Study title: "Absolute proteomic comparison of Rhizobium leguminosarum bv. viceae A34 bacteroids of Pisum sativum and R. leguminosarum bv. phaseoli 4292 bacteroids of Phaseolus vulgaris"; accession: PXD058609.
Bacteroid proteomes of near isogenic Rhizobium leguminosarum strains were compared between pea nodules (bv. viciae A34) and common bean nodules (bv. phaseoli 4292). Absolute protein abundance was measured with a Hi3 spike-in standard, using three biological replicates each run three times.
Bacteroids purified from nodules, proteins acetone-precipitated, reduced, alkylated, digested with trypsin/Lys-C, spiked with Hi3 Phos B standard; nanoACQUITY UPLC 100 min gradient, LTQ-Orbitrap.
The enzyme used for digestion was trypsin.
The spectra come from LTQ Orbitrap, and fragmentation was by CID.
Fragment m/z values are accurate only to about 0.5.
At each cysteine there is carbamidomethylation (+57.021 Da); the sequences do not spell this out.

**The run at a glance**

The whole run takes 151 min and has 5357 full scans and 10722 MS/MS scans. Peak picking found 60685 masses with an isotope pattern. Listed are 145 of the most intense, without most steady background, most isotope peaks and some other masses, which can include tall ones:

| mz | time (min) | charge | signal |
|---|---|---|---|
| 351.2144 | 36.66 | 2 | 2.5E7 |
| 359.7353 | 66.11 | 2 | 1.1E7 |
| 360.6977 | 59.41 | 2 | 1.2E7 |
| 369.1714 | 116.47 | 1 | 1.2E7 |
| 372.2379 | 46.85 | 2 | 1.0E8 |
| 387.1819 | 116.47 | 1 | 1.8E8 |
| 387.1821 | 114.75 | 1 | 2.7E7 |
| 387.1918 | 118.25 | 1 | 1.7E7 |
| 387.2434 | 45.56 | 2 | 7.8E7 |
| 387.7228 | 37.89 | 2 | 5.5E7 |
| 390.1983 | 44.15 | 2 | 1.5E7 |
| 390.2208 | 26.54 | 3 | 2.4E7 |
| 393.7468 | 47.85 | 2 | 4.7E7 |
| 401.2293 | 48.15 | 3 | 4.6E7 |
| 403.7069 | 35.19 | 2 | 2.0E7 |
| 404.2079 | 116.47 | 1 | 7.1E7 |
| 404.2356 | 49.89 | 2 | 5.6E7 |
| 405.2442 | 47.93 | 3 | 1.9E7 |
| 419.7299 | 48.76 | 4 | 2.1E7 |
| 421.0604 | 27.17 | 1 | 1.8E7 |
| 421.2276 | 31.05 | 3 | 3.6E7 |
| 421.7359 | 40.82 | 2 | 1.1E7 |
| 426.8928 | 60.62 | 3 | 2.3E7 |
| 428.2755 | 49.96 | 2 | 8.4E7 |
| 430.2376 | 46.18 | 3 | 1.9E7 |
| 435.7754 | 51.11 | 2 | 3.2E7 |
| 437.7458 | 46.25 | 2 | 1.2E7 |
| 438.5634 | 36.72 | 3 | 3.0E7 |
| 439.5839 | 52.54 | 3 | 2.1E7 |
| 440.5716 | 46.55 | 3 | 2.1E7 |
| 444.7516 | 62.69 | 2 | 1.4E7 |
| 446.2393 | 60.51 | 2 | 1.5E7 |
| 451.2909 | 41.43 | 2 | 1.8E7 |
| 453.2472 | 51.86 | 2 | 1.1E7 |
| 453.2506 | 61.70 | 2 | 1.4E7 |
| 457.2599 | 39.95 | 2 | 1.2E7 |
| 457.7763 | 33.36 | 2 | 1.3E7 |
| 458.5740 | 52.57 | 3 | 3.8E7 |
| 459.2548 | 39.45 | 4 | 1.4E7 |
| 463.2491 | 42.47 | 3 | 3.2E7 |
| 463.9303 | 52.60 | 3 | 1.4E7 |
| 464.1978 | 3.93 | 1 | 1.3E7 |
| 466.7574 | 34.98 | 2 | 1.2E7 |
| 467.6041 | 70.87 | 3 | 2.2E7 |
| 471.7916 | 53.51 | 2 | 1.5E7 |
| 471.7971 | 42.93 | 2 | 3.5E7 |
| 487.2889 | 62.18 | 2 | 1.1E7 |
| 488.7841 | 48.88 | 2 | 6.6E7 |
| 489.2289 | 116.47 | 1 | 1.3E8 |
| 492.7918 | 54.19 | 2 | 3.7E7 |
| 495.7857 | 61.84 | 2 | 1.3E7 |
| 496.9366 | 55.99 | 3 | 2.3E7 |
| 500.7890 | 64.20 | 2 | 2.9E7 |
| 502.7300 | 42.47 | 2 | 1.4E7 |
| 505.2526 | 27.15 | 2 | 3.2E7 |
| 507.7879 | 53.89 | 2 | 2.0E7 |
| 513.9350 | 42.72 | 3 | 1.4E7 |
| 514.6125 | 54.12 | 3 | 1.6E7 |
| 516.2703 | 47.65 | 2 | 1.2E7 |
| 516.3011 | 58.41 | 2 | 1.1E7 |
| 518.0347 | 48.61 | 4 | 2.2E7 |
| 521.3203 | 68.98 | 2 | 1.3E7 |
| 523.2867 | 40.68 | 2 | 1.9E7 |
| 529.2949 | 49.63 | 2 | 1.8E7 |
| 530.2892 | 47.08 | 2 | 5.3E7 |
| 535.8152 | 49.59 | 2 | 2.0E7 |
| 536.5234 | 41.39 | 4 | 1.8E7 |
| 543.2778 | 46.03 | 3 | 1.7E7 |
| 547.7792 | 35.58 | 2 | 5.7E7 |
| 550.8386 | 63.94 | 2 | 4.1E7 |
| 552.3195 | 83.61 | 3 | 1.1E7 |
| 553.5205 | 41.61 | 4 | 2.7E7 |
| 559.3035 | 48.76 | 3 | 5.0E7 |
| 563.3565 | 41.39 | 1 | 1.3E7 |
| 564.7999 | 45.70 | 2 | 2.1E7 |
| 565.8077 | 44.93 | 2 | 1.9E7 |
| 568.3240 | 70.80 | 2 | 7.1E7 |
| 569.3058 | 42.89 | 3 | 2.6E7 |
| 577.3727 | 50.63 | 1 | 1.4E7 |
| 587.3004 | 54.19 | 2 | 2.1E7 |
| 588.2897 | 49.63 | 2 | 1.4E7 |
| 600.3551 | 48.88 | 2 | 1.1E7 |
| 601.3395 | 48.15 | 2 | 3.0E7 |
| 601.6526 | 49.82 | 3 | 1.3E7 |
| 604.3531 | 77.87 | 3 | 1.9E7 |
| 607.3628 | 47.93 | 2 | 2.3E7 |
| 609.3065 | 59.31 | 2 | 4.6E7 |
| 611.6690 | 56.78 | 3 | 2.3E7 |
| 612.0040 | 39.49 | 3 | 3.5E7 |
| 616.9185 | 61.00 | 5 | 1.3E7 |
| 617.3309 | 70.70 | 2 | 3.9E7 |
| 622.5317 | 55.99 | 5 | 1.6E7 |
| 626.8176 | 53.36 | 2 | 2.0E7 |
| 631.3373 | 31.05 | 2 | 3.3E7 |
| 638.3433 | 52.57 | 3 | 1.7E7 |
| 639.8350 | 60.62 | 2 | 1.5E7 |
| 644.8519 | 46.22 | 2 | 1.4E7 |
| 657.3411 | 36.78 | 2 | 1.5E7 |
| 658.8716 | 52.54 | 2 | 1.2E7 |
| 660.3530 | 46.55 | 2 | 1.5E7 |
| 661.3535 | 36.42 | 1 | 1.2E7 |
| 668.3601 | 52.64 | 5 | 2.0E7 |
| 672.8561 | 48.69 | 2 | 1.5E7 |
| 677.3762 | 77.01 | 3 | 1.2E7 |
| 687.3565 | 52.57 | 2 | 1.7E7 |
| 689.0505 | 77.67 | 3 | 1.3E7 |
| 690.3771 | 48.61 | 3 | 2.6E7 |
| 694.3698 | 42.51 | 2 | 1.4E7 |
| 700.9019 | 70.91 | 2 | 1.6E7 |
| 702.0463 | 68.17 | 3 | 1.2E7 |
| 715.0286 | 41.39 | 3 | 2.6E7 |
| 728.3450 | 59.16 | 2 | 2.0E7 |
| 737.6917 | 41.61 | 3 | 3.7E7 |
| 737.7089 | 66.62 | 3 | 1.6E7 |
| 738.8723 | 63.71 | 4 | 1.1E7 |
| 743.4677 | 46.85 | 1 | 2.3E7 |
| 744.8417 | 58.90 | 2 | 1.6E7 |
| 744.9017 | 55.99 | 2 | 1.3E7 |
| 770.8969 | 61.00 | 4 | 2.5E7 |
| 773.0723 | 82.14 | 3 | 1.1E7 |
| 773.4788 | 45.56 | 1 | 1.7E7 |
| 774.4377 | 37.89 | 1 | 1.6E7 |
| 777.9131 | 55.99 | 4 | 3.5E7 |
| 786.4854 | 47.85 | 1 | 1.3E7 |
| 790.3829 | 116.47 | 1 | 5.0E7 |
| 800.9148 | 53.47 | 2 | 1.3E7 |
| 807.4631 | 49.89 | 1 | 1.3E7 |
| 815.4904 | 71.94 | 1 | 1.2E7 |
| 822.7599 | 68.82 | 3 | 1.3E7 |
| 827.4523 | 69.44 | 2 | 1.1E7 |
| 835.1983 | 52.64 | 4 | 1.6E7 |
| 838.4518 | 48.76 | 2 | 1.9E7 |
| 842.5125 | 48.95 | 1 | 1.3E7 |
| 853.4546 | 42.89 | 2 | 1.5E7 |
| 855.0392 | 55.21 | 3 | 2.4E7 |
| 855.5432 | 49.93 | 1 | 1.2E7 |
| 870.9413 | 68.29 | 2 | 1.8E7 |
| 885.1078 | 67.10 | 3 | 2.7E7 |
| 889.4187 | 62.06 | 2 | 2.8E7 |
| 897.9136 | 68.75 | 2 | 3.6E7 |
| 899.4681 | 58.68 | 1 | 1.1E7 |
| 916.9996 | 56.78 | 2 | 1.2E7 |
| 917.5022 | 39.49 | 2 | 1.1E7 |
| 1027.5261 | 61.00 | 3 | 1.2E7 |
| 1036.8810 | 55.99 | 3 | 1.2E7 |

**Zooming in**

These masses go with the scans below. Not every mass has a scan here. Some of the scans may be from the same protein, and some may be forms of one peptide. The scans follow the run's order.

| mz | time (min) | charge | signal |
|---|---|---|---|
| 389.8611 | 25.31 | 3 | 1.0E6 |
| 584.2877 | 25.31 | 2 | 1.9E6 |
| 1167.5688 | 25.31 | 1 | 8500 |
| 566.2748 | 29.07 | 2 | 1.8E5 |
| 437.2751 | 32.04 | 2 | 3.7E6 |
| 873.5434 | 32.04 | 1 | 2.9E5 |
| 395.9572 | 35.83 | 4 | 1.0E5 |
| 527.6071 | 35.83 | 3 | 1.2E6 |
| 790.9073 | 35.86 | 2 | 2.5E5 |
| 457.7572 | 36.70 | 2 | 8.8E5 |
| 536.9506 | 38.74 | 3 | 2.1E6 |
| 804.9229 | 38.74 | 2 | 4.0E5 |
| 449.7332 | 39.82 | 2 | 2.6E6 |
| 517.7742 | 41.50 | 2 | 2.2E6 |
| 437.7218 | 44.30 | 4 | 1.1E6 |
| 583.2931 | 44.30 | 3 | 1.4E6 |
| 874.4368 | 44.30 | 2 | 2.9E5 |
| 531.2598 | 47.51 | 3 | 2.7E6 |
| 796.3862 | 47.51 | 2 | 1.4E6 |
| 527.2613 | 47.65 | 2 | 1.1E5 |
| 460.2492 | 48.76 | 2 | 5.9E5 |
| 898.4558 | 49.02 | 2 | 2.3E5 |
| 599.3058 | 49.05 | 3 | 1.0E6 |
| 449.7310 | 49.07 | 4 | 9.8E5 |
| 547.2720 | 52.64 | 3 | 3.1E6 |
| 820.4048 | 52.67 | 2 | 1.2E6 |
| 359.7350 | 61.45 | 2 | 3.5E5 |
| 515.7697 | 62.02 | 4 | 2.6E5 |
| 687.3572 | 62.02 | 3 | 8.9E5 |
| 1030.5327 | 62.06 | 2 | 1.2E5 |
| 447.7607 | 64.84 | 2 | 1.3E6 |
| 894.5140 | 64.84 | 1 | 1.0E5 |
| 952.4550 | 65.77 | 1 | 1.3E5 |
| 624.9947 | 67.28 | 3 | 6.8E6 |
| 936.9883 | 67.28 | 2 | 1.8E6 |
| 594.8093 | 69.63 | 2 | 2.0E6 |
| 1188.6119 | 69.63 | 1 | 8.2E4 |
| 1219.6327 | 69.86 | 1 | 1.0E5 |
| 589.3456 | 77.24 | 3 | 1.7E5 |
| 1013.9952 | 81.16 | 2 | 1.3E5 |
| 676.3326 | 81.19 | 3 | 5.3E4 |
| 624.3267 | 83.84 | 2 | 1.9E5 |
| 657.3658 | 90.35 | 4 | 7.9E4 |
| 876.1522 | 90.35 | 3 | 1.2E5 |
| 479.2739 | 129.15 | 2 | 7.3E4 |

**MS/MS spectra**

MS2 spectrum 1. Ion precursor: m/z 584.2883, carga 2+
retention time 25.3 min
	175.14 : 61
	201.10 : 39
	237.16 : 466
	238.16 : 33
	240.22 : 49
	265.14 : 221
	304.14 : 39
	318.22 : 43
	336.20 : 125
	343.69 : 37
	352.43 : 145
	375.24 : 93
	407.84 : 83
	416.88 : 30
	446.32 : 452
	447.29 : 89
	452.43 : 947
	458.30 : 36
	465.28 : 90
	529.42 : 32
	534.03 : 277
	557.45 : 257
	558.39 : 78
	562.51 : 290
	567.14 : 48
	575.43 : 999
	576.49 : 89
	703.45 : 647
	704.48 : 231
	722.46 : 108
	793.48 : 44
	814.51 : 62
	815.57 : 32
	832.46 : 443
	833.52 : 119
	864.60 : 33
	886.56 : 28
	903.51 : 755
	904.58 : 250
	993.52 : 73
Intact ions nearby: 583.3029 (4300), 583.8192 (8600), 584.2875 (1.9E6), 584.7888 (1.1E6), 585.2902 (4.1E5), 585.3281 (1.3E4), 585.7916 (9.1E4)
Peptide matches: {"TYAEKEAAER": "99%"}
From: BON domain-containing protein (GUK36_31650, A0A444IEQ3)
Peak annotations:
175.14: y1
304.14: y2
375.24: y3
446.32: y4
703.45: y6
352.43: y6++
832.46: y7
416.88: y7++
903.51: y8
452.43: y8++
534.03: y9++
265.14: b2
336.20: b3
465.28: b4
722.46: b6
793.48: b7
864.60: b8
993.52: b9
814.51: y7-H2O
407.84: y7-H2O++
886.56: y8-NH3
318.22: b3-H2O
237.16: a2
704.48: y6 isotope
815.57: y7-H2O isotope
833.52: y7 isotope
904.58: y8 isotope

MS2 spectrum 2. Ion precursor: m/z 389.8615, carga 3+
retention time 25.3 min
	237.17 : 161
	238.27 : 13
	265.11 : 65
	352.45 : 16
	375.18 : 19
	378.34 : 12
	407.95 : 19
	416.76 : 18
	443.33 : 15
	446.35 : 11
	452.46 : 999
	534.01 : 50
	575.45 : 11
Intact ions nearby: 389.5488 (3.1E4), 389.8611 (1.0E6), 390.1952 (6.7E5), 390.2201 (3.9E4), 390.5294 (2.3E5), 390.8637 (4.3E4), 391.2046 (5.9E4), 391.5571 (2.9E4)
Same neutral mass as scan 1, at another charge and at about the same time. The peaks in common include that scan's b2, y8++ and y9++.
Peptide matches: {"TYAEKEAAER": "99%"}
From: BON domain-containing protein (GUK36_31650, A0A444IEQ3)
Peak annotations:
452.46: y8++
534.01: y9++
265.11: b2
237.17: a2

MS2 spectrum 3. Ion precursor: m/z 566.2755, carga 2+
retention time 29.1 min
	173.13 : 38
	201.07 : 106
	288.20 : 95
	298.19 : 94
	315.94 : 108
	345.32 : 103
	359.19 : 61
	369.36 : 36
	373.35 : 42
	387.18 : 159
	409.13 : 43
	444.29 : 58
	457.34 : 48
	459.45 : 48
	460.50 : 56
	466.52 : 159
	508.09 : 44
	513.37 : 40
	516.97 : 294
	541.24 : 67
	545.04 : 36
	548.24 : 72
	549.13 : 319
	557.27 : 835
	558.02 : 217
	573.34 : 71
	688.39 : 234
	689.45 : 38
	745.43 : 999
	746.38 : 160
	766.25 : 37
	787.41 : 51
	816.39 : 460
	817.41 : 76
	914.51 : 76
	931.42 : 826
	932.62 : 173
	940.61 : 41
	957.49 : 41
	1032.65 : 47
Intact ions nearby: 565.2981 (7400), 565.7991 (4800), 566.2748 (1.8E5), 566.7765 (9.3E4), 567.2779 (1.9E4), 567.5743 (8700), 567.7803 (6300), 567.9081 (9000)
Peptide matches: {"VTDAGDNNGLR": "99%"}
From: Extracellular solute-binding protein (GUK36_11150, A0A6P0DDM1)
Peak annotations:
345.32: y3
459.45: y4
573.34: y5
688.39: y6
745.43: y7
373.35: y7++
816.39: y8
931.42: y9
466.52: y9++
1032.65: y10
516.97: y10++
201.07: b2
315.94: b3
387.18: b4
444.29: b5
787.41: b8
957.49: b10
914.51: y9-NH3
298.19: b3-H2O
369.36: b4-H2O
541.24: b6-H2O
173.13: a2
359.19: a4
288.20: y2 or a3
557.27: precursor-H2O++
689.45: y6 isotope
746.38: y7 isotope
817.41: y8 isotope

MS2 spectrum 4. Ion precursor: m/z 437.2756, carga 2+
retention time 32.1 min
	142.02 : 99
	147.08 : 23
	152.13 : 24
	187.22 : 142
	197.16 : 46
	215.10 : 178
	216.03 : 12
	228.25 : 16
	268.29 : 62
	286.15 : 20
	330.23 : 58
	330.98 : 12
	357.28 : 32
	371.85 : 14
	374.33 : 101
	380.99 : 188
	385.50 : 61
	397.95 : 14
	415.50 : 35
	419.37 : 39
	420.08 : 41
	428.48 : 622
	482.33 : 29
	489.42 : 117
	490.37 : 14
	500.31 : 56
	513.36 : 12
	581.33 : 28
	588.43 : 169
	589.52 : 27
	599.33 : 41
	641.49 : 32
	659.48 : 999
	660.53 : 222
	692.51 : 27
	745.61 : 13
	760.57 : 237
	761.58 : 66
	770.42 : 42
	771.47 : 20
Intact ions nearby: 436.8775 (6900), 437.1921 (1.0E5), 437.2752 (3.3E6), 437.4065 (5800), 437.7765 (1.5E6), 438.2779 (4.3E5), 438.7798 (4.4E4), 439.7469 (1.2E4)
Peptide matches: {"ITAVDVKK": "99%"}
From: BON domain-containing protein (GUK36_31650, A0A444IEQ3)
Peak annotations:
147.08: y1
374.33: y3
489.42: y4
588.43: y5
659.48: y6
330.23: y6++
760.57: y7
380.99: y7++
215.10: b2
500.31: b5
599.33: b6
641.49: y6-H2O
197.16: b2-H2O
268.29: b3-H2O
482.33: b5-H2O
581.33: b6-H2O
187.22: a2
428.48: precursor-H2O++
490.37: y4 isotope
589.52: y5 isotope
660.53: y6 isotope
761.58: y7 isotope

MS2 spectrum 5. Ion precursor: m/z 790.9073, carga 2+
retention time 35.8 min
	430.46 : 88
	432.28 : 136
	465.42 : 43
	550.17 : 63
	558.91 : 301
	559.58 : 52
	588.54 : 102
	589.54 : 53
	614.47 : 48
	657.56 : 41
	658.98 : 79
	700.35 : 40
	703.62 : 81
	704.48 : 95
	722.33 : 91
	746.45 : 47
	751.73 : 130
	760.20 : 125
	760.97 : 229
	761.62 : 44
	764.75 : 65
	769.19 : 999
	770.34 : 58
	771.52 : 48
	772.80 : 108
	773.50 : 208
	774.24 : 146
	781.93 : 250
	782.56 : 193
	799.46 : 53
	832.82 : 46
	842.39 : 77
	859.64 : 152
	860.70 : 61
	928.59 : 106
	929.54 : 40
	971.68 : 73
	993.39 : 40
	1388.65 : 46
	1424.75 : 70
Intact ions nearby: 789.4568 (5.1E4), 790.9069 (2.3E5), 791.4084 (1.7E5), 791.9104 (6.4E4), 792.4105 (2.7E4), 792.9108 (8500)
Relative to scan 1, the neutral mass is about 413.24 Da heavier. Recurring here: scan 1's b4, b6 and b9. Shifted by that mass, divided by the ion's charge: that scan's y1 to 588.54 (y5 here), y4 to 859.64 (y8 here), y6++ to 558.91 (y10++ here), y8++ to 658.98 (y12++ here).
Peptide matches: {"TYAEKEAAERVASR": "90%"}
From: BON domain-containing protein (GUK36_31650, A0A444IEQ3)
Peak annotations:
432.28: y4
588.54: y5
859.64: y8
430.46: y8++
558.91: y10++
658.98: y12++
465.42: b4
722.33: b6
993.39: b9
700.35: y6-NH3
842.39: y8-NH3
971.68: y9-NH3
614.47: y11-H2O++
704.48: b6-H2O
1388.65: b13-H2O
781.93: precursor-H2O++
589.54: y5 isotope
860.70: y8 isotope

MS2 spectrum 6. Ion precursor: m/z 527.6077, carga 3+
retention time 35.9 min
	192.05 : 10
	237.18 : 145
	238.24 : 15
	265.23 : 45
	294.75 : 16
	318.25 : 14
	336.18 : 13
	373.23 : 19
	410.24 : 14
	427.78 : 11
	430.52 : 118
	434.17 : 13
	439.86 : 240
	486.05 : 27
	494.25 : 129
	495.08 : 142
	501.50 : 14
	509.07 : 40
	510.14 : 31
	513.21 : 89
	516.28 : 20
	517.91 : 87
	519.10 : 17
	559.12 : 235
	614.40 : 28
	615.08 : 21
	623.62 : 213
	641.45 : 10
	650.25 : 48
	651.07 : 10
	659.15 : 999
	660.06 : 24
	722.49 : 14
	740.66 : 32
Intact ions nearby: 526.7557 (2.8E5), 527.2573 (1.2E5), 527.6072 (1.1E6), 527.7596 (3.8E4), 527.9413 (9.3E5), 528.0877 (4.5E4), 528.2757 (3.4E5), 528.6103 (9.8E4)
The same neutral mass as scan 5, at another charge and at about the same time. Recurring here: scan 5's y8++, y10++ and y12++.
Peptide matches: {"TYAEKEAAERVASR": "99%"}
From: BON domain-containing protein (GUK36_31650, A0A444IEQ3)
Peak annotations:
430.52: y8++
495.08: y9++
559.12: y10++
623.62: y11++
659.15: y12++
439.86: y12+++
740.66: y13++
494.25: y13+++
265.23: b2
614.40: y11-H2O++
237.18: a2

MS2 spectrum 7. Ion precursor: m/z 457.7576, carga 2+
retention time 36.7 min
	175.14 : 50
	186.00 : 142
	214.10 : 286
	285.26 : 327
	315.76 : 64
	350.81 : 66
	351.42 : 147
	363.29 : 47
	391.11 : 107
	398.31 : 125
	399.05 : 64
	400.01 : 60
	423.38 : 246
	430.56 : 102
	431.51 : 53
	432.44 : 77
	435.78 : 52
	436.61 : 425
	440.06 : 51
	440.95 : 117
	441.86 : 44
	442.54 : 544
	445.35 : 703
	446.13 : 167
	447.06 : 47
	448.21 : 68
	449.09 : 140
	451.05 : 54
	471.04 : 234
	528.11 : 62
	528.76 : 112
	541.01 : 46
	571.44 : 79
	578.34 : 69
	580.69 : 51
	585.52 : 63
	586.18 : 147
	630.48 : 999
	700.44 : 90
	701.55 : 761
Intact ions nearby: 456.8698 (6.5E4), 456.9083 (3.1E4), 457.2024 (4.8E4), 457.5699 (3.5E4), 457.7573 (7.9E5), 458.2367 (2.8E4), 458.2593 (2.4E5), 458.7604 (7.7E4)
Peptide matches: {"NVAPGISRT": "35%", "NVAPGLSRT": "15%"}
From: Extracellular solute-binding protein (GUK36_11150, A0A6P0DDM1), if the peptide is right
Peak annotations (first sequence):
363.29: y3
630.48: y6
315.76: y6++
701.55: y7
351.42: y7++
214.10: b2
285.26: b3
398.31: b8++
449.09: precursor-H2O++

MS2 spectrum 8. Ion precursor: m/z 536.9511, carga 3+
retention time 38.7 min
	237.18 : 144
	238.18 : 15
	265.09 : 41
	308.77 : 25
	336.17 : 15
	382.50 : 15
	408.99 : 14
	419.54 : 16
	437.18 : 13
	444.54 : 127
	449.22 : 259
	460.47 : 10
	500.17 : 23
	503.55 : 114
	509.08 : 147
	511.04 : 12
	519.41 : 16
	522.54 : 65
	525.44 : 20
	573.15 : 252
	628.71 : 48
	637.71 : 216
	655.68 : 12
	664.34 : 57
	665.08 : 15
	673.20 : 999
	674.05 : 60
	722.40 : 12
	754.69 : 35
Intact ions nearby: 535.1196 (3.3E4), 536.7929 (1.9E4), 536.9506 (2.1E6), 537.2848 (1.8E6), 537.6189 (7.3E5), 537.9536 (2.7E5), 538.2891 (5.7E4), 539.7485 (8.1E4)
Against scan 2, this peptide measures about 441.27 Da heavier. Recurring here: scan 2's b2. Moved by the same mass, divided by the ion's charge: scan 2's y8++ to 673.20 (y12++ here), y9++ to 754.69 (y13++ here).
Peptide matches: {"TYAEKEAAERVVSR": "99%"}
From: a variant or close relative of BON domain-containing protein (GUK36_31650, A0A444IEQ3)
Peak annotations:
308.77: y5++
444.54: y8++
509.08: y9++
573.15: y10++
637.71: y11++
673.20: y12++
449.22: y12+++
754.69: y13++
503.55: y13+++
265.09: b2
237.18: a2

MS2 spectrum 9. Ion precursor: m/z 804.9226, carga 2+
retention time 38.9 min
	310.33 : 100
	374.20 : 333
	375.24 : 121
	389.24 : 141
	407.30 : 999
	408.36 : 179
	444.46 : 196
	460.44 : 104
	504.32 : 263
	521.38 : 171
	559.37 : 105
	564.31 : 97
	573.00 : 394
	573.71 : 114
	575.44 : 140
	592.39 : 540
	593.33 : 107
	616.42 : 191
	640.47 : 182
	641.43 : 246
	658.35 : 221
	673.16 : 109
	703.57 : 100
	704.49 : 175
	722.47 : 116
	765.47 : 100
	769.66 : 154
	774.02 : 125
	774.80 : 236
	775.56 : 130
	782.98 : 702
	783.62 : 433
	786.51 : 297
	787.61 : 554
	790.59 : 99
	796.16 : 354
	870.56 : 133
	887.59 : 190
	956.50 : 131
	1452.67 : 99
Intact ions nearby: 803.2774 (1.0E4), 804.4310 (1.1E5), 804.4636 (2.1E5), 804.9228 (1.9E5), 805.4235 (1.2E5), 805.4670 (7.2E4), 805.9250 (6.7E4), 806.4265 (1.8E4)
The same neutral mass as scan 8, at another charge and at about the same time. Shared peaks include that scan's y8++, y10++ and y12++.
Peptide matches: {"TYAEKEAAERVVSR": "99%"}
From: a variant or close relative of BON domain-containing protein (GUK36_31650, A0A444IEQ3)
Peak annotations:
460.44: y4
616.42: y5
887.59: y8
444.46: y8++
573.00: y10++
673.16: y12++
722.47: b6
870.56: y8-NH3
704.49: b6-H2O
575.44: b10++ or b5-H2O
796.16: precursor-H2O++

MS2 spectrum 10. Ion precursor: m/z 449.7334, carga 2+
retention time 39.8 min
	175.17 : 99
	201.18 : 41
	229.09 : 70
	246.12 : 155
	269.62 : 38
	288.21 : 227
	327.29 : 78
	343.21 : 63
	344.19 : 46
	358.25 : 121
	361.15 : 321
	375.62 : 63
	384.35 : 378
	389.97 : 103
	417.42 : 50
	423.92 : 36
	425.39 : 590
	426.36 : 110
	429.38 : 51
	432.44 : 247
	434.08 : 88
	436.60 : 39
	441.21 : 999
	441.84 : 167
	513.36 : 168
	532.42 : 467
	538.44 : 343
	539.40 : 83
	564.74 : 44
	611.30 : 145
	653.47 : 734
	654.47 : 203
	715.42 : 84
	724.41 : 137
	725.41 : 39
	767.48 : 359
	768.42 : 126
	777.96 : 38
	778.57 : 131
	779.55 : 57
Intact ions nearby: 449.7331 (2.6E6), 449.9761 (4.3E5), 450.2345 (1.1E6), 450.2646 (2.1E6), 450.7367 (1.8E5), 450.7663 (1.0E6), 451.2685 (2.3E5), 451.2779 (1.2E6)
Peptide matches: {"MNDIHLR": "99%"}
From: BON domain-containing protein (GUK36_31650, A0A444IEQ3)
Peak annotations:
175.17: y1
288.21: y2
425.39: y3
538.44: y4
653.47: y5
327.29: y5++
767.48: y6
384.35: y6++
246.12: b2
361.15: b3
611.30: b5
724.41: b6
229.09: b2-NH3
343.21: b3-H2O
441.21: precursor-H2O++
426.36: y3 isotope
539.40: y4 isotope
654.47: y5 isotope
725.41: b6 isotope
768.42: y6 isotope

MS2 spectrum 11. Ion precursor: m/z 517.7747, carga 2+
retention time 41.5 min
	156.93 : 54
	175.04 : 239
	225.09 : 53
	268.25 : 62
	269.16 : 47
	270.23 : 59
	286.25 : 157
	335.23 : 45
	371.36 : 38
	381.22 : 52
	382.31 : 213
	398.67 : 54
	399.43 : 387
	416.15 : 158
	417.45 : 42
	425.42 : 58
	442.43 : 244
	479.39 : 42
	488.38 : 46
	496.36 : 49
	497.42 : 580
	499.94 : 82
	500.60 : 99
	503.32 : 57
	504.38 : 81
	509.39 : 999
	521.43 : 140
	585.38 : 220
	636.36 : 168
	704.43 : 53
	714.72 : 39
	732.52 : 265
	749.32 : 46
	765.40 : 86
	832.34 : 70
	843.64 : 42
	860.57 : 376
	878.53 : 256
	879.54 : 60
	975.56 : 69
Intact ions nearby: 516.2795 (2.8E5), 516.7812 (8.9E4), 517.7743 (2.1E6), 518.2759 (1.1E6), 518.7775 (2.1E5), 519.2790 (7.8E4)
Peptide matches: {"RIEDAFQR": "99%"}
From: BON domain-containing protein (GUK36_31650, A0A444IEQ3)
Peak annotations:
175.04: y1
521.43: y4
636.36: y5
765.40: y6
878.53: y7
270.23: b2
399.43: b3
585.38: b5
732.52: b6
860.57: b7
286.25: y2-NH3
503.32: y4-H2O
504.38: y4-NH3
381.22: b3-H2O
382.31: b3-NH3
496.36: b4-H2O
497.42: b4-NH3
843.64: b7-NH3
371.36: a3
704.43: a6
879.54: y7 isotope

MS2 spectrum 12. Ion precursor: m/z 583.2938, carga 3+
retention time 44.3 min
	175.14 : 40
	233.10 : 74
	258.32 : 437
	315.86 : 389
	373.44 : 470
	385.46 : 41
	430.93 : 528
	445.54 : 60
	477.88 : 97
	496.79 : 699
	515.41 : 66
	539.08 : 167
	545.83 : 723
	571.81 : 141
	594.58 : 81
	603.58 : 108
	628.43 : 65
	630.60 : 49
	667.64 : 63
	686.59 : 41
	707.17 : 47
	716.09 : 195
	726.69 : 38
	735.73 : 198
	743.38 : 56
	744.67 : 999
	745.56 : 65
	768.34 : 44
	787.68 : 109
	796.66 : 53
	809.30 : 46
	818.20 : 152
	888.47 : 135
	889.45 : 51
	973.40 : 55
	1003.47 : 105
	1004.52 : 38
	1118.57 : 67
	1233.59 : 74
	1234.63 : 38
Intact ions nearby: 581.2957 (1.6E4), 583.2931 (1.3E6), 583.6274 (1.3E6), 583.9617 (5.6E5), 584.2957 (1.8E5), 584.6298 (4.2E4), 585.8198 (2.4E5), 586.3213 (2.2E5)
Peptide matches: {"IFGPKETDDDDIARR": "99%"}
From: BON domain-containing protein (GUK36_31650, A0A444IEQ3)
Peak annotations:
175.14: y1
515.41: y4
258.32: y4++
630.60: y5
315.86: y5++
373.44: y6++
430.93: y7++
539.08: y9++
603.58: y10++
667.64: y11++
716.09: y12++
477.88: y12+++
744.67: y13++
496.79: y13+++
818.20: y14++
545.83: y14+++
888.47: b8
1003.47: b9
1118.57: b10
1233.59: b11
787.68: b14++
594.58: y10-H2O++
735.73: y13-H2O++ or y13-NH3++
889.45: b8 isotope
1004.52: b9 isotope
1234.63: b11 isotope

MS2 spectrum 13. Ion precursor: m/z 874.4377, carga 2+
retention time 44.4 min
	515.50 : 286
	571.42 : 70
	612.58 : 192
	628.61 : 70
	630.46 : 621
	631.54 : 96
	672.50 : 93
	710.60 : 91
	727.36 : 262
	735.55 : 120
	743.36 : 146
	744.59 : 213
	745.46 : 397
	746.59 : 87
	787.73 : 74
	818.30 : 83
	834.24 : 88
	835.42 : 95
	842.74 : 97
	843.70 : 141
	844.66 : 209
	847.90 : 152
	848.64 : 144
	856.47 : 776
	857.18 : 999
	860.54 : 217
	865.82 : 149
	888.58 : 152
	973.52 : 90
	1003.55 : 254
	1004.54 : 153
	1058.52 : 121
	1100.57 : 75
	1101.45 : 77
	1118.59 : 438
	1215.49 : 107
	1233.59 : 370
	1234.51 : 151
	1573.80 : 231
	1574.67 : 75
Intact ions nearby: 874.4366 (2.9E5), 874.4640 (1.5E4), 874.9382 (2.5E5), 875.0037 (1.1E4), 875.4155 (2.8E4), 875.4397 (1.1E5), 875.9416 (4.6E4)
The same neutral mass as scan 12, in a different charge state and at about the same time. Recurring here: scan 12's b9, b10, b11, b14++, y4, y5, y13++ and y14++.
Peptide matches: {"IFGPKETDDDDIARR": "99%"}
From: BON domain-containing protein (GUK36_31650, A0A444IEQ3)
Peak annotations:
515.50: y4
630.46: y5
745.46: y6
860.54: y7
744.59: y13++
818.30: y14++
672.50: b6
888.58: b8
1003.55: b9
1118.59: b10
1233.59: b11
1573.80: b14
787.73: b14++
1058.52: y9-H2O
735.55: y13-H2O++
1100.57: b10-H2O
1101.45: b10-NH3
865.82: precursor-H2O++
631.54: y5 isotope
746.59: y6 isotope
1004.54: b9 isotope
1234.51: b11 isotope
1574.67: b14 isotope

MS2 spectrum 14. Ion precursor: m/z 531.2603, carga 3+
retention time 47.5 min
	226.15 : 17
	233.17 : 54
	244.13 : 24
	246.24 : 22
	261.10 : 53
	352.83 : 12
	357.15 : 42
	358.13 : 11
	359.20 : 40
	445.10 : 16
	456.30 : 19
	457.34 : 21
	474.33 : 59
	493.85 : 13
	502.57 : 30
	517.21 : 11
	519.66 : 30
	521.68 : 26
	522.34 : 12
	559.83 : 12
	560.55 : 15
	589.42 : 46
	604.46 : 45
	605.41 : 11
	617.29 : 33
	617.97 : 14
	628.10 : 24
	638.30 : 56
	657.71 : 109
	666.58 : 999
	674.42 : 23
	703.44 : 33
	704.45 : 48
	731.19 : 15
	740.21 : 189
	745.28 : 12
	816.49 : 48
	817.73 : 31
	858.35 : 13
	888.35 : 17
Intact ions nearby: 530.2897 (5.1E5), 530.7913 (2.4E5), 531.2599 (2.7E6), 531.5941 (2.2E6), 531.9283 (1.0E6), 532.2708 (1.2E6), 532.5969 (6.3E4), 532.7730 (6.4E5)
Relative to scan 12, the neutral mass is about 156.10 Da lighter. Moved by the same mass, divided by the ion's charge: scan 12's y4 to 359.20 (y3 here), y5 to 474.33 (y4 here), y13++ to 666.58 (y12++ here), y14++ to 740.21 (y13++ here).
Peptide matches: {"IFGPKETDDDDIAR": "99%"}
From: BON domain-containing protein (GUK36_31650, A0A444IEQ3)
Peak annotations:
246.24: y2
359.20: y3
474.33: y4
704.45: y6
666.58: y12++
740.21: y13++
261.10: b2
502.57: b9++
617.29: b11++
457.34: y4-NH3
233.17: a2
657.71: y12-H2O++ or y12-NH3++

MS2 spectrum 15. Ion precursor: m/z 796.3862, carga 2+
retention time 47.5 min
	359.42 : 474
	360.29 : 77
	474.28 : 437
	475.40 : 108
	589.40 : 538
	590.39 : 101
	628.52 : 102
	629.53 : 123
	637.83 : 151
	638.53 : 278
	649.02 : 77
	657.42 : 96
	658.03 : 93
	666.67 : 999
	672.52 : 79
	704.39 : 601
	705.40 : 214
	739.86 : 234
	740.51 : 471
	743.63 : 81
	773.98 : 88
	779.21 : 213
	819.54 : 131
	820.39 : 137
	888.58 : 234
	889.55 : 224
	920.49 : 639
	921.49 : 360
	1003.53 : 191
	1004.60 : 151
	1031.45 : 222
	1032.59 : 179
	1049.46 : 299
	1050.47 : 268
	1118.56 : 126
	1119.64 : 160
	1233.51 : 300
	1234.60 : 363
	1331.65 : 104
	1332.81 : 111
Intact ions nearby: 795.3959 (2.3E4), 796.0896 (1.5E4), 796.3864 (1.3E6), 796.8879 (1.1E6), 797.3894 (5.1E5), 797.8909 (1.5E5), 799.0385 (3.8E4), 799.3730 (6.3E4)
Same neutral mass as scan 14, in a different charge state and at about the same time. Shared peaks include scan 14's y3, y4, y6, y12++ and y13++.
Peptide matches: {"IFGPKETDDDDIAR": "99%"}
From: BON domain-containing protein (GUK36_31650, A0A444IEQ3)
Peak annotations:
359.42: y3
474.28: y4
589.40: y5
704.39: y6
819.54: y7
920.49: y8
1049.46: y9
637.83: y11++
1331.65: y12
666.67: y12++
739.86: y13++
672.52: b6
888.58: b8
1003.53: b9
1118.56: b10
1233.51: b11
1031.45: y9-H2O
657.42: y12-H2O++
360.29: y3 isotope
475.40: y4 isotope
590.39: y5 isotope
705.40: y6 isotope
921.49: y8 isotope
1004.60: b9 isotope
1032.59: y9-H2O isotope

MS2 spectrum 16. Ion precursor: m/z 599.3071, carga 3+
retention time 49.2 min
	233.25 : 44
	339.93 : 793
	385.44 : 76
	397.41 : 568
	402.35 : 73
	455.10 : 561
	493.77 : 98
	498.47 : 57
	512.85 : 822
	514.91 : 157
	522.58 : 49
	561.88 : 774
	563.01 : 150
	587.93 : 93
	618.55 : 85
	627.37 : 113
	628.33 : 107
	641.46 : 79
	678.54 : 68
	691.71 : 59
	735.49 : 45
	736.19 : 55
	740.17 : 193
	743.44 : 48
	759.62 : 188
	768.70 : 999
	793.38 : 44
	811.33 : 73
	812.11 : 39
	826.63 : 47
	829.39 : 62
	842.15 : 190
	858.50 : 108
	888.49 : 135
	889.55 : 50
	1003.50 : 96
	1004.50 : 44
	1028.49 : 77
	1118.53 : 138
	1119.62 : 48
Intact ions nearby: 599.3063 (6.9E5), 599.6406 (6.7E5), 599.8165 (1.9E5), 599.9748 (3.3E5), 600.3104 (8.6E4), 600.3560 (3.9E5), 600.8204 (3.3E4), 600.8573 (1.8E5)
Peptide matches: {"IFGPKETDDDYIARR": "99%"}
From: a variant or close relative of BON domain-containing protein (GUK36_31650, A0A444IEQ3)
Peak annotations:
402.35: y3
678.54: y5
339.93: y5++
793.38: y6
397.41: y6++
455.10: y7++
627.37: y10++
740.17: y12++
768.70: y13++
842.15: y14++
561.88: y14+++
888.49: b8
1003.50: b9
1118.53: b10
641.46: b11++
811.33: b14++
618.55: y10-H2O++
759.62: y13-H2O++
233.25: a2
889.55: b8 isotope
1004.50: b9 isotope
1119.62: b10 isotope

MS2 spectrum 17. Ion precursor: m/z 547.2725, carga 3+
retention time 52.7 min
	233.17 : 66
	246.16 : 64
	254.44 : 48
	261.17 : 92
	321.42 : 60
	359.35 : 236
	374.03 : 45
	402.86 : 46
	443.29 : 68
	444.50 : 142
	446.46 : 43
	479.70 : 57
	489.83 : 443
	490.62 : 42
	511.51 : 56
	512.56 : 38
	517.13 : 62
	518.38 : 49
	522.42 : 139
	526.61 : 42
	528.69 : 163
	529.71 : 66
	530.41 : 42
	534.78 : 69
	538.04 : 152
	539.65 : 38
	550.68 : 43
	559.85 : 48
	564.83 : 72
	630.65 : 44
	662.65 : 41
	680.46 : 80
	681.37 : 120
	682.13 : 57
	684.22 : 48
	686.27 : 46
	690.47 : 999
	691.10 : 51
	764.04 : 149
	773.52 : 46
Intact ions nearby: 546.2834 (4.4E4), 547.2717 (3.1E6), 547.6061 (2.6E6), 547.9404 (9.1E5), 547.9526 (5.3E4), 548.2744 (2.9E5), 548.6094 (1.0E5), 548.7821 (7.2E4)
Relative to scan 16, the neutral mass is about 156.10 Da lighter. Moved by the same mass, divided by the ion's charge: scan 16's y3 to 246.16 (y2 here), y5 to 522.42 (y4 here), y13++ to 690.47 (y12++ here), y14++ to 764.04 (y13++ here).
Peptide matches: {"IFGPKETDDDYIAR": "99%"}
From: a variant or close relative of BON domain-containing protein (GUK36_31650, A0A444IEQ3)
Peak annotations:
246.16: y2
359.35: y3
522.42: y4
690.47: y12++
764.04: y13++
261.17: b2
773.52: b7
444.50: b8++
559.85: b10++
681.37: y12-H2O++
233.17: a2

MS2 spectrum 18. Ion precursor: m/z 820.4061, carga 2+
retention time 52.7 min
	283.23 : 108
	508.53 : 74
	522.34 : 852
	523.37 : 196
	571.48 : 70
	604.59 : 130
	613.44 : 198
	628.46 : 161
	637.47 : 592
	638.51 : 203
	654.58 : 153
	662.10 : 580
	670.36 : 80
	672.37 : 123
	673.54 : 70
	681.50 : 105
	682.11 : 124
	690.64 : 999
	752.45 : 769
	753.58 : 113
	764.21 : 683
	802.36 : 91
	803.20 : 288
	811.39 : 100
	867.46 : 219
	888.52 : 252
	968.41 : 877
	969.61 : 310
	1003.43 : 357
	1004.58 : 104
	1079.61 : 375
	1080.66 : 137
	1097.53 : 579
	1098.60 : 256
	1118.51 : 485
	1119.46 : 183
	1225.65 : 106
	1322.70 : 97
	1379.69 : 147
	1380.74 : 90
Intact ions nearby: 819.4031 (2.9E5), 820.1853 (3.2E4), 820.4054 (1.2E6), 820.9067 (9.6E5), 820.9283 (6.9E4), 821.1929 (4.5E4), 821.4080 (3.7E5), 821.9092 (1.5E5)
The same neutral mass as scan 17, in a different charge state and at about the same time. The peaks in common include scan 17's y4, y12++ and y13++.
Peptide matches: {"IFGPKETDDDYIAR": "99%"}
From: a variant or close relative of BON domain-containing protein (GUK36_31650, A0A444IEQ3)
Peak annotations:
522.34: y4
637.47: y5
752.45: y6
867.46: y7
968.41: y8
1097.53: y9
1225.65: y10
613.44: y10++
1322.70: y11
662.10: y11++
1379.69: y12
690.64: y12++
764.21: y13++
672.37: b6
888.52: b8
1003.43: b9
1118.51: b10
681.50: y12-H2O++
811.39: precursor-H2O++
523.37: y4 isotope
638.51: y5 isotope
673.54: b6 isotope
753.58: y6 isotope
1004.58: b9 isotope
1098.60: y9 isotope
1119.46: b10 isotope
1380.74: y12 isotope

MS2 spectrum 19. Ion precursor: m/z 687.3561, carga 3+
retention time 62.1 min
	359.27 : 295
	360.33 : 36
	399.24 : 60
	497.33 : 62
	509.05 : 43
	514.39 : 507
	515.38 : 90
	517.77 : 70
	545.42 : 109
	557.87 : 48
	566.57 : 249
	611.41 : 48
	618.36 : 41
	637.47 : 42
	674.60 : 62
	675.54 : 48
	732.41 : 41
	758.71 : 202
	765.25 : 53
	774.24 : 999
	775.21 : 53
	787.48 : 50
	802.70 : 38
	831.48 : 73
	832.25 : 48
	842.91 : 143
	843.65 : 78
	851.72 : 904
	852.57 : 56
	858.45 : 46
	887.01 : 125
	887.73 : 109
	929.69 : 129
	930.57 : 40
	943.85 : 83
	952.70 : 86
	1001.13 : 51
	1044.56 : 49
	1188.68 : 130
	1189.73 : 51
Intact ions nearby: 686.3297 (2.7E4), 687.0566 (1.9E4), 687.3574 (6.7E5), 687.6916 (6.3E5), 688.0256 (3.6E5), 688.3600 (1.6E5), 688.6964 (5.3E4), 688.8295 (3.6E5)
Peptide matches: {"RIEDAFQRDAALEADAIR": "99%"}
From: BON domain-containing protein (GUK36_31650, A0A444IEQ3)
Peak annotations:
359.27: y3
545.42: y5
674.60: y6
787.48: y7
858.45: y8
929.69: y9
1044.56: y10
774.24: y14++
831.48: y15++
952.70: y17++
399.24: b3
514.39: b4
732.41: b6
509.05: b8++
566.57: b9++
637.47: b11++
758.71: b13++
851.72: b15++
497.33: b4-NH3
887.01: b16++ or y16-H2O++
943.85: b17++ or y17-H2O++
360.33: y3 isotope
515.38: b4 isotope
930.57: y9 isotope

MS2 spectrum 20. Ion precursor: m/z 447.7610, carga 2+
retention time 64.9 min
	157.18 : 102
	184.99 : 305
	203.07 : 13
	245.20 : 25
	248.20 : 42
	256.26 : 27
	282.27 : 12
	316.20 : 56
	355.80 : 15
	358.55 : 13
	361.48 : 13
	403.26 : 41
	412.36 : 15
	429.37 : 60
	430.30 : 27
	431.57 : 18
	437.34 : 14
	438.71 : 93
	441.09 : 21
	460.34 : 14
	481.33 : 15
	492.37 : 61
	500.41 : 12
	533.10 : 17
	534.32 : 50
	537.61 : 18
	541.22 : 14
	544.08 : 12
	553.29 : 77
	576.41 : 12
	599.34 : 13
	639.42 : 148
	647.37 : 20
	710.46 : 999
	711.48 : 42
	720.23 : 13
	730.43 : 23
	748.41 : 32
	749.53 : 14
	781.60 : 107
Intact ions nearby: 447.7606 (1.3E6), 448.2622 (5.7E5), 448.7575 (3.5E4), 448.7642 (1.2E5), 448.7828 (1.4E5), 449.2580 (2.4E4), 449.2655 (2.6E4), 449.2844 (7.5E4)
Peptide matches: {"LAAFMLTK": "99%"}
From: Extracellular solute-binding protein (GUK36_11150, A0A6P0DDM1)
Peak annotations:
248.20: y2
492.37: y4
639.42: y5
710.46: y6
781.60: y7
184.99: b2
256.26: b3
403.26: b4
534.32: b5
647.37: b6
748.41: b7
730.43: b7-H2O
157.18: a2
438.71: precursor-H2O++
711.48: y6 isotope
749.53: b7 isotope

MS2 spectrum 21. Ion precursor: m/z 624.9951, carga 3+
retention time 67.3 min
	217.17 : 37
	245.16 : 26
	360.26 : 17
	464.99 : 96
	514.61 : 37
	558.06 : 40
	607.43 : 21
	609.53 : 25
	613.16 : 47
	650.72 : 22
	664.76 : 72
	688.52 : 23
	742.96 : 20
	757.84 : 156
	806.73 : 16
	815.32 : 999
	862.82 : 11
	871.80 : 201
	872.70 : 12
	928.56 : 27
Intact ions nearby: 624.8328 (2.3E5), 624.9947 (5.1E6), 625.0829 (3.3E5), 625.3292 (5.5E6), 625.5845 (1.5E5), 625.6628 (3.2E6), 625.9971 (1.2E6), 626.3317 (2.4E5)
Peptide matches: {"MLDWNVSVPKDSVQVR": "99%"}
From: BON domain-containing protein (GUK36_31650, A0A444IEQ3)
Peak annotations:
928.56: y8
464.99: y8++
514.61: y9++
558.06: y10++
607.43: y11++
664.76: y12++
757.84: y13++
815.32: y14++
871.80: y15++
245.16: b2
360.26: b3
217.17: a2

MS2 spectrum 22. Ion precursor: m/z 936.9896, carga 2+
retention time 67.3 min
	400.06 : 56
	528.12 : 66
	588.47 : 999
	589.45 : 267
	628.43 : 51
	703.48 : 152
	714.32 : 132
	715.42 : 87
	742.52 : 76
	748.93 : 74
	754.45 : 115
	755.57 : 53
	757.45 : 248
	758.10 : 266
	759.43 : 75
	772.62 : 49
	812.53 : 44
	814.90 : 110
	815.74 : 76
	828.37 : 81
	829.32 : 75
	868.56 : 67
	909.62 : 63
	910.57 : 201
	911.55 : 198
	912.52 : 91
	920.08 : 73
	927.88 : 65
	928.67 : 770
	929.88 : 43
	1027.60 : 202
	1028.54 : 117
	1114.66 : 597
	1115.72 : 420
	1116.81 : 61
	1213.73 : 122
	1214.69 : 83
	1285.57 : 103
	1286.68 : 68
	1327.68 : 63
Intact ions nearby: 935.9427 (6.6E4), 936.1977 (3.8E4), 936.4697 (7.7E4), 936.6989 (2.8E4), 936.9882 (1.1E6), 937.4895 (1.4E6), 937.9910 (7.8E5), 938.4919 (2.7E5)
Peptide matches: {"MLDWNVSVPKDSVQVR": "99%"}
From: BON domain-containing protein (GUK36_31650, A0A444IEQ3)
Peak annotations:
588.47: y5
703.48: y6
1027.60: y9
1114.66: y10
1213.73: y11
1327.68: y12
757.45: y13++
814.90: y14++
759.43: b6
1285.57: b11
910.57: y8-H2O
742.52: b6-NH3
828.37: b7-H2O
589.45: y5 isotope
1028.54: y9 isotope
1115.72: y10 isotope
1214.69: y11 isotope
1286.68: b11 isotope

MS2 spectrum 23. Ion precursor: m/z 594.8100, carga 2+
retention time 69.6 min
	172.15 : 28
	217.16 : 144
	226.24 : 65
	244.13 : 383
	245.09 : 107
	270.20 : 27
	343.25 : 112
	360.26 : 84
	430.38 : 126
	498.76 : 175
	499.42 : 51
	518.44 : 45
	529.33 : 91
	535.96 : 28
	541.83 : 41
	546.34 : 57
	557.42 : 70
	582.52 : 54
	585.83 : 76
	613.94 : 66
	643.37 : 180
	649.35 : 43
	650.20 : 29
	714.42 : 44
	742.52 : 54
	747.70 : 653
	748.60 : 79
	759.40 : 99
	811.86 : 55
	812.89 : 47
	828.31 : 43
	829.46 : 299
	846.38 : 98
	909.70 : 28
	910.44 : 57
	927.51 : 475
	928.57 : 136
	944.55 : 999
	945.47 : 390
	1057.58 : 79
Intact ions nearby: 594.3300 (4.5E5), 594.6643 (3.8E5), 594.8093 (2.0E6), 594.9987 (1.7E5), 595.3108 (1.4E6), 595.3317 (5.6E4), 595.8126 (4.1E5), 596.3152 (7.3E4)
Relative to scan 21, the neutral mass is about 684.36 Da lighter. The peaks in common include scan 21's b2 and b3. Moved by the same mass: scan 21's y8 to 244.13 (y2 here).
Peptide matches: {"MLDWNVSVPK": "99%"}
From: BON domain-containing protein (GUK36_31650, A0A444IEQ3)
Peak annotations:
244.13: y2
343.25: y3
430.38: y4
529.33: y5
643.37: y6
829.46: y7
944.55: y8
1057.58: y9
245.09: b2
360.26: b3
546.34: b4
759.40: b6
846.38: b7
226.24: y2-H2O
828.31: b7-H2O
217.16: a2
927.51: y8-NH3 or b8-H2O
585.83: precursor-H2O++

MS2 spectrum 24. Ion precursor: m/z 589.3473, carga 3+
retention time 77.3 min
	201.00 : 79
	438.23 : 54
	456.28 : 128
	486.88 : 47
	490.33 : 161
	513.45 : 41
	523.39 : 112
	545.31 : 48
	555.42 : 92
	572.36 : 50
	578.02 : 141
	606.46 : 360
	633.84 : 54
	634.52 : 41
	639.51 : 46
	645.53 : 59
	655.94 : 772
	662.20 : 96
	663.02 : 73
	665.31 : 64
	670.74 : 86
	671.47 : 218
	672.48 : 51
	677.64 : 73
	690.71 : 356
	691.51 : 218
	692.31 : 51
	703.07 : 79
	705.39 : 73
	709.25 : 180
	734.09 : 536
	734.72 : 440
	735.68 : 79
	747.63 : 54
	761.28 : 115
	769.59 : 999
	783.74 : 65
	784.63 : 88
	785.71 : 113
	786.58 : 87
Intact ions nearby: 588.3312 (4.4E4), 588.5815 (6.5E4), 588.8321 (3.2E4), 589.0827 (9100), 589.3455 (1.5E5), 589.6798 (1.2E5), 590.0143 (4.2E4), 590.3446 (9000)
Peptide matches: {"DLAGVVGVSNLVELKPR": "99%"}
From: BON domain-containing protein (GUK36_31650, A0A444IEQ3)
Peak annotations:
578.02: y10++
606.46: y11++
655.94: y12++
705.39: y13++
734.09: y14++
769.59: y15++
456.28: b5
555.42: b6
438.23: b5-H2O

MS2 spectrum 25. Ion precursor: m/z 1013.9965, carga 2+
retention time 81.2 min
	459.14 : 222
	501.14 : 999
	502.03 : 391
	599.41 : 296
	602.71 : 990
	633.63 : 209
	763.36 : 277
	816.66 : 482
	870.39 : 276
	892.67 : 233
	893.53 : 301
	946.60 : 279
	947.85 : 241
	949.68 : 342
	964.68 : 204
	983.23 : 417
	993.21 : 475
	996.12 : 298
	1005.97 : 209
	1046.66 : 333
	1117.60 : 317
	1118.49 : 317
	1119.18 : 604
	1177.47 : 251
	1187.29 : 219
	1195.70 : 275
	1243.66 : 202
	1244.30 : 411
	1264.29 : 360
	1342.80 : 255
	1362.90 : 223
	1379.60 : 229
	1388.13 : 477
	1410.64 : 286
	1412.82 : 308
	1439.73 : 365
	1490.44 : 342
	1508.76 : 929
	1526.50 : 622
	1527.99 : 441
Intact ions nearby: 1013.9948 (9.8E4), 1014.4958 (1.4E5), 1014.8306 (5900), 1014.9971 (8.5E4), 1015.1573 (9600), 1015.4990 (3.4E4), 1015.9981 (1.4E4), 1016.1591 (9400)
Peptide matches: {"VDNFTADFATETLTPAWK": "90%"}
From: Extracellular solute-binding protein (GUK36_11150, A0A6P0DDM1)
Peak annotations:
501.14: y4
816.66: y7
1046.66: y9
1117.60: y10
1379.60: y12
964.68: y17++
763.36: b7
1526.50: b14
459.14: b4-NH3
1508.76: b14-H2O
1005.97: precursor-NH3++
502.03: y4 isotope

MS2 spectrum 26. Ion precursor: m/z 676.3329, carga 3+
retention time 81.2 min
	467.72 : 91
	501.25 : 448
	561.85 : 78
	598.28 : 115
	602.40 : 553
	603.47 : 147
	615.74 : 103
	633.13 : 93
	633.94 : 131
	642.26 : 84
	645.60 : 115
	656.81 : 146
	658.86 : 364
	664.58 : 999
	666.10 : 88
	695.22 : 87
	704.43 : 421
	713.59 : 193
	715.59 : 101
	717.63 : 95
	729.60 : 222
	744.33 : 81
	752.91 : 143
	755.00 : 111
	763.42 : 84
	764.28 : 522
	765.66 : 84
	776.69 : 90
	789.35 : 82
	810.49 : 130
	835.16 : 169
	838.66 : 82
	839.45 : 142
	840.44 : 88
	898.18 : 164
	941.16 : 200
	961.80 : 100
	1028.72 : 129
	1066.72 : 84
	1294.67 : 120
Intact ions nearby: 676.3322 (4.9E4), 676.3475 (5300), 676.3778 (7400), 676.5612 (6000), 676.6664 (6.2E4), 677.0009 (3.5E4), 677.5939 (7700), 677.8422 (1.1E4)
Peptide matches: {"VDNFTADFATETLTPAWK": "90%"}
From: Extracellular solute-binding protein (GUK36_11150, A0A6P0DDM1)
Peak annotations:
501.25: y4
602.40: y5
715.59: y6
633.13: y11++
776.69: y14++
763.42: b7
656.81: b12++
713.59: b13++
764.28: b14++
941.16: b17++
898.18: y16-H2O++
704.43: b13-H2O++
755.00: b14-H2O++
603.47: y5 isotope

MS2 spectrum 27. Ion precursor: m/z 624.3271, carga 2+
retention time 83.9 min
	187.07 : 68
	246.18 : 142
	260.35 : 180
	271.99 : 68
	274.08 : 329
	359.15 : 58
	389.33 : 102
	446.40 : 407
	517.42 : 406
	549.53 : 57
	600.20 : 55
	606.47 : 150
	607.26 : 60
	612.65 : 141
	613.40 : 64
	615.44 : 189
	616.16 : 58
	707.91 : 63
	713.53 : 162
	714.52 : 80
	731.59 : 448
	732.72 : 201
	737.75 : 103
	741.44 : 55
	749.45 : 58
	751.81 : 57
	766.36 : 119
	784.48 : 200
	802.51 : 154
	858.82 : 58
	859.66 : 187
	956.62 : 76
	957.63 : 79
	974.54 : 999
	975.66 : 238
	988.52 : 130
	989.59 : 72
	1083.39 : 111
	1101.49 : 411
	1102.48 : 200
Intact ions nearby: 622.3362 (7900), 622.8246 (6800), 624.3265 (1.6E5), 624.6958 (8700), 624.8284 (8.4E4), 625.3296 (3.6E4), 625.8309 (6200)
Peptide matches: {"SWDQLTAWIK": "99%"}
From: Extracellular solute-binding protein (GUK36_11150, A0A6P0DDM1)
Peak annotations:
260.35: y2
446.40: y3
731.59: y6
859.66: y7
974.54: y8
274.08: b2
389.33: b3
802.51: b7
988.52: b8
1101.49: b9
956.62: y8-H2O
957.63: y8-NH3
613.40: b5-NH3
784.48: b7-H2O
246.18: a2
517.42: y4 or b4
713.53: b6-H2O or y6-H2O
615.44: precursor-H2O++
732.72: y6 isotope
975.66: y8 isotope
989.59: b8 isotope
1102.48: b9 isotope

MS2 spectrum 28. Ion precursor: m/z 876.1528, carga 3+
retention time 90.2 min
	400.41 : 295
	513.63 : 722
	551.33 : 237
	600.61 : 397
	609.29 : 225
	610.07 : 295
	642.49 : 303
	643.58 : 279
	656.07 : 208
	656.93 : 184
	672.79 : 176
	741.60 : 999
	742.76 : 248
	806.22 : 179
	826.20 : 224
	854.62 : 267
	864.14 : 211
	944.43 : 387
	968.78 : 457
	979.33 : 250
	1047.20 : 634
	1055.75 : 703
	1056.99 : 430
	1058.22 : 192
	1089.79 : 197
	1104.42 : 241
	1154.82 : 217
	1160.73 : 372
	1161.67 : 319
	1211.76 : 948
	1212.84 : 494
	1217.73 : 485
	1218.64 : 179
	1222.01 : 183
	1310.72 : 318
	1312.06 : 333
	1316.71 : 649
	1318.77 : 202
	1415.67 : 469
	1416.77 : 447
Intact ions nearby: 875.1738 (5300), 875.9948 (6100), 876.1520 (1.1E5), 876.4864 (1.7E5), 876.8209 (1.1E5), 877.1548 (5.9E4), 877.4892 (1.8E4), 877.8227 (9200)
Peptide matches: {"NAAYDAVRDLAGVVGVSNLVELKPR": "99%"}
From: BON domain-containing protein (GUK36_31650, A0A444IEQ3)
Peak annotations:
400.41: y3
642.49: y5
741.60: y6
854.62: y7
968.78: y8
1055.75: y9
1154.82: y10
1211.76: y11
656.07: y12++
826.20: y16++
551.33: y16+++
1104.42: y21++
1089.79: b10
1160.73: b11
1217.73: b12
609.29: b12++
1316.71: b13
600.61: b12-H2O++
513.63: y15+++ or y4
742.76: y6 isotope
1161.67: b11 isotope
1212.84: y11 isotope
1218.64: b12 isotope

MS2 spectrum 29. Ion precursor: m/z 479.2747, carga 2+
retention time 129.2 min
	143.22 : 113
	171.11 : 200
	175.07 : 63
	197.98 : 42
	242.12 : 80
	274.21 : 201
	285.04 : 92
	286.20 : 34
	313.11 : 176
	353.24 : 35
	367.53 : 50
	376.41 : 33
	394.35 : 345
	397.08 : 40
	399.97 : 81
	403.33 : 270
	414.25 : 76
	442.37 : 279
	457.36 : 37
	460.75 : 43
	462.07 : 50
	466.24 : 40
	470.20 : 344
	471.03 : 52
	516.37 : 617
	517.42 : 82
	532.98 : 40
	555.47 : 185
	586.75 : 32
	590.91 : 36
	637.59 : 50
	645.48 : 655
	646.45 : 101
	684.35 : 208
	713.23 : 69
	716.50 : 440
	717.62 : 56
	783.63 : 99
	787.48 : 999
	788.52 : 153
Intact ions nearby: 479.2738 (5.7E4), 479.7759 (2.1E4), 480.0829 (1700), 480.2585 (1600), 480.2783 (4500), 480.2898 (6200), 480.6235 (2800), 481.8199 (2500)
Peptide matches: {"GIAAEIEVR": "99%"}
From: BON domain-containing protein (GUK36_31650, A0A444IEQ3)
Peak annotations:
175.07: y1
274.21: y2
403.33: y3
516.37: y4
645.48: y5
716.50: y6
787.48: y7
394.35: y7++
171.11: b2
242.12: b3
313.11: b4
442.37: b5
555.47: b6
684.35: b7
783.63: b8
143.22: a2
414.25: a5
470.20: precursor-H2O++
517.42: y4 isotope
646.45: y5 isotope
717.62: y6 isotope
788.52: y7 isotope

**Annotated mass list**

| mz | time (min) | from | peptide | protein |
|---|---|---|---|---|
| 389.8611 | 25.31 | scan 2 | TYAEKEAAER | BON domain-containing protein (A0A444IEQ3) |
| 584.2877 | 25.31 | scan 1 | TYAEKEAAER | BON domain-containing protein (A0A444IEQ3) |
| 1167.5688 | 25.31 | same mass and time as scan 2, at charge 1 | TYAEKEAAER | BON domain-containing protein (A0A444IEQ3) |
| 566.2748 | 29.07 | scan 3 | VTDAGDNNGLR | Extracellular solute-binding protein (A0A6P0DDM1) |
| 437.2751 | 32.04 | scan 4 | ITAVDVKK | BON domain-containing protein (A0A444IEQ3) |
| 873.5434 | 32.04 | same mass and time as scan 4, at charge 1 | ITAVDVKK | BON domain-containing protein (A0A444IEQ3) |
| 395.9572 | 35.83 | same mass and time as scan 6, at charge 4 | TYAEKEAAERVASR | BON domain-containing protein (A0A444IEQ3) |
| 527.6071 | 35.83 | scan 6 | TYAEKEAAERVASR | BON domain-containing protein (A0A444IEQ3) |
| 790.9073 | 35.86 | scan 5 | TYAEKEAAERVASR | BON domain-containing protein (A0A444IEQ3) |
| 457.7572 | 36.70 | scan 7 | NVAPGISRT (only a guess) | Extracellular solute-binding protein (A0A6P0DDM1), if the peptide is right |
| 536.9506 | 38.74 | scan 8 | TYAEKEAAERVVSR | a variant or close relative of BON domain-containing protein (A0A444IEQ3) |
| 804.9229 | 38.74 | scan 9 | TYAEKEAAERVVSR | a variant or close relative of BON domain-containing protein (A0A444IEQ3) |
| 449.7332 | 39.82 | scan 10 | MNDIHLR | BON domain-containing protein (A0A444IEQ3) |
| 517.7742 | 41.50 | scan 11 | RIEDAFQR | BON domain-containing protein (A0A444IEQ3) |
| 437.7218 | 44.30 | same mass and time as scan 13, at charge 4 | IFGPKETDDDDIARR | BON domain-containing protein (A0A444IEQ3) |
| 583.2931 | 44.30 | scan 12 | IFGPKETDDDDIARR | BON domain-containing protein (A0A444IEQ3) |
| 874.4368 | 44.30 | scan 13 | IFGPKETDDDDIARR | BON domain-containing protein (A0A444IEQ3) |
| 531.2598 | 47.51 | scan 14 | IFGPKETDDDDIAR | BON domain-containing protein (A0A444IEQ3) |
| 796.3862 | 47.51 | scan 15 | IFGPKETDDDDIAR | BON domain-containing protein (A0A444IEQ3) |
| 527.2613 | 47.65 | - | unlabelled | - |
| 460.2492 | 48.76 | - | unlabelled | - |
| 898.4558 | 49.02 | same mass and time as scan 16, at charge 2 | IFGPKETDDDYIARR | a variant or close relative of BON domain-containing protein (A0A444IEQ3) |
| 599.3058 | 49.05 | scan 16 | IFGPKETDDDYIARR | a variant or close relative of BON domain-containing protein (A0A444IEQ3) |
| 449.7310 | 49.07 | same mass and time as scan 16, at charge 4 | IFGPKETDDDYIARR | a variant or close relative of BON domain-containing protein (A0A444IEQ3) |
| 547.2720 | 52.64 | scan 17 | IFGPKETDDDYIAR | a variant or close relative of BON domain-containing protein (A0A444IEQ3) |
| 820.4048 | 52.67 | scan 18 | IFGPKETDDDYIAR | a variant or close relative of BON domain-containing protein (A0A444IEQ3) |
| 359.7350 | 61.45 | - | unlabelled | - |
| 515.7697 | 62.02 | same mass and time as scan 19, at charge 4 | RIEDAFQRDAALEADAIR | BON domain-containing protein (A0A444IEQ3) |
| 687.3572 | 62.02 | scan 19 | RIEDAFQRDAALEADAIR | BON domain-containing protein (A0A444IEQ3) |
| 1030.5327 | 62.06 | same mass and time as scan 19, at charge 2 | RIEDAFQRDAALEADAIR | BON domain-containing protein (A0A444IEQ3) |
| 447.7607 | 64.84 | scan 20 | LAAFMLTK | Extracellular solute-binding protein (A0A6P0DDM1) |
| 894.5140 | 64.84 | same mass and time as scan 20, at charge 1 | LAAFMLTK | Extracellular solute-binding protein (A0A6P0DDM1) |
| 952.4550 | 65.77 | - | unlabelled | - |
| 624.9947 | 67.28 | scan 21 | MLDWNVSVPKDSVQVR | BON domain-containing protein (A0A444IEQ3) |
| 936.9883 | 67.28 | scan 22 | MLDWNVSVPKDSVQVR | BON domain-containing protein (A0A444IEQ3) |
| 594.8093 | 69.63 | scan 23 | MLDWNVSVPK | BON domain-containing protein (A0A444IEQ3) |
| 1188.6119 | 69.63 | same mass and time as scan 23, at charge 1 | MLDWNVSVPK | BON domain-containing protein (A0A444IEQ3) |
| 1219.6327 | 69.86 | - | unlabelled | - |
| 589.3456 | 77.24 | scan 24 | DLAGVVGVSNLVELKPR | BON domain-containing protein (A0A444IEQ3) |
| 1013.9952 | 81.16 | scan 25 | VDNFTADFATETLTPAWK | Extracellular solute-binding protein (A0A6P0DDM1) |
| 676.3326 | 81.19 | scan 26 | VDNFTADFATETLTPAWK | Extracellular solute-binding protein (A0A6P0DDM1) |
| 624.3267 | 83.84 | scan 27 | SWDQLTAWIK | Extracellular solute-binding protein (A0A6P0DDM1) |
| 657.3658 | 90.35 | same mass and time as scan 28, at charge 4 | NAAYDAVRDLAGVVGVSNLVELKPR | BON domain-containing protein (A0A444IEQ3) |
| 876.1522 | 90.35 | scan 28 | NAAYDAVRDLAGVVGVSNLVELKPR | BON domain-containing protein (A0A444IEQ3) |
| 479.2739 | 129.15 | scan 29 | GIAAEIEVR | BON domain-containing protein (A0A444IEQ3) |

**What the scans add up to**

- Scans 1, 2, 4, 5, 6, 8, 9, 10, 11, 12, 13, 14, 15, 16, 17, 18, 19, 21, 22, 23, 24, 28 and 29: 16 peptides of BON domain-containing protein (GUK36_31650, A0A444IEQ3) or of its close relatives.
- Scans 3, 20, 25, 26 and 27: 4 peptides of Extracellular solute-binding protein (GUK36_11150, A0A6P0DDM1). These scans cover residues 63-73, 160-169, 207-224 and 310-317 of its 381 residues. Scan 7 may belong here too.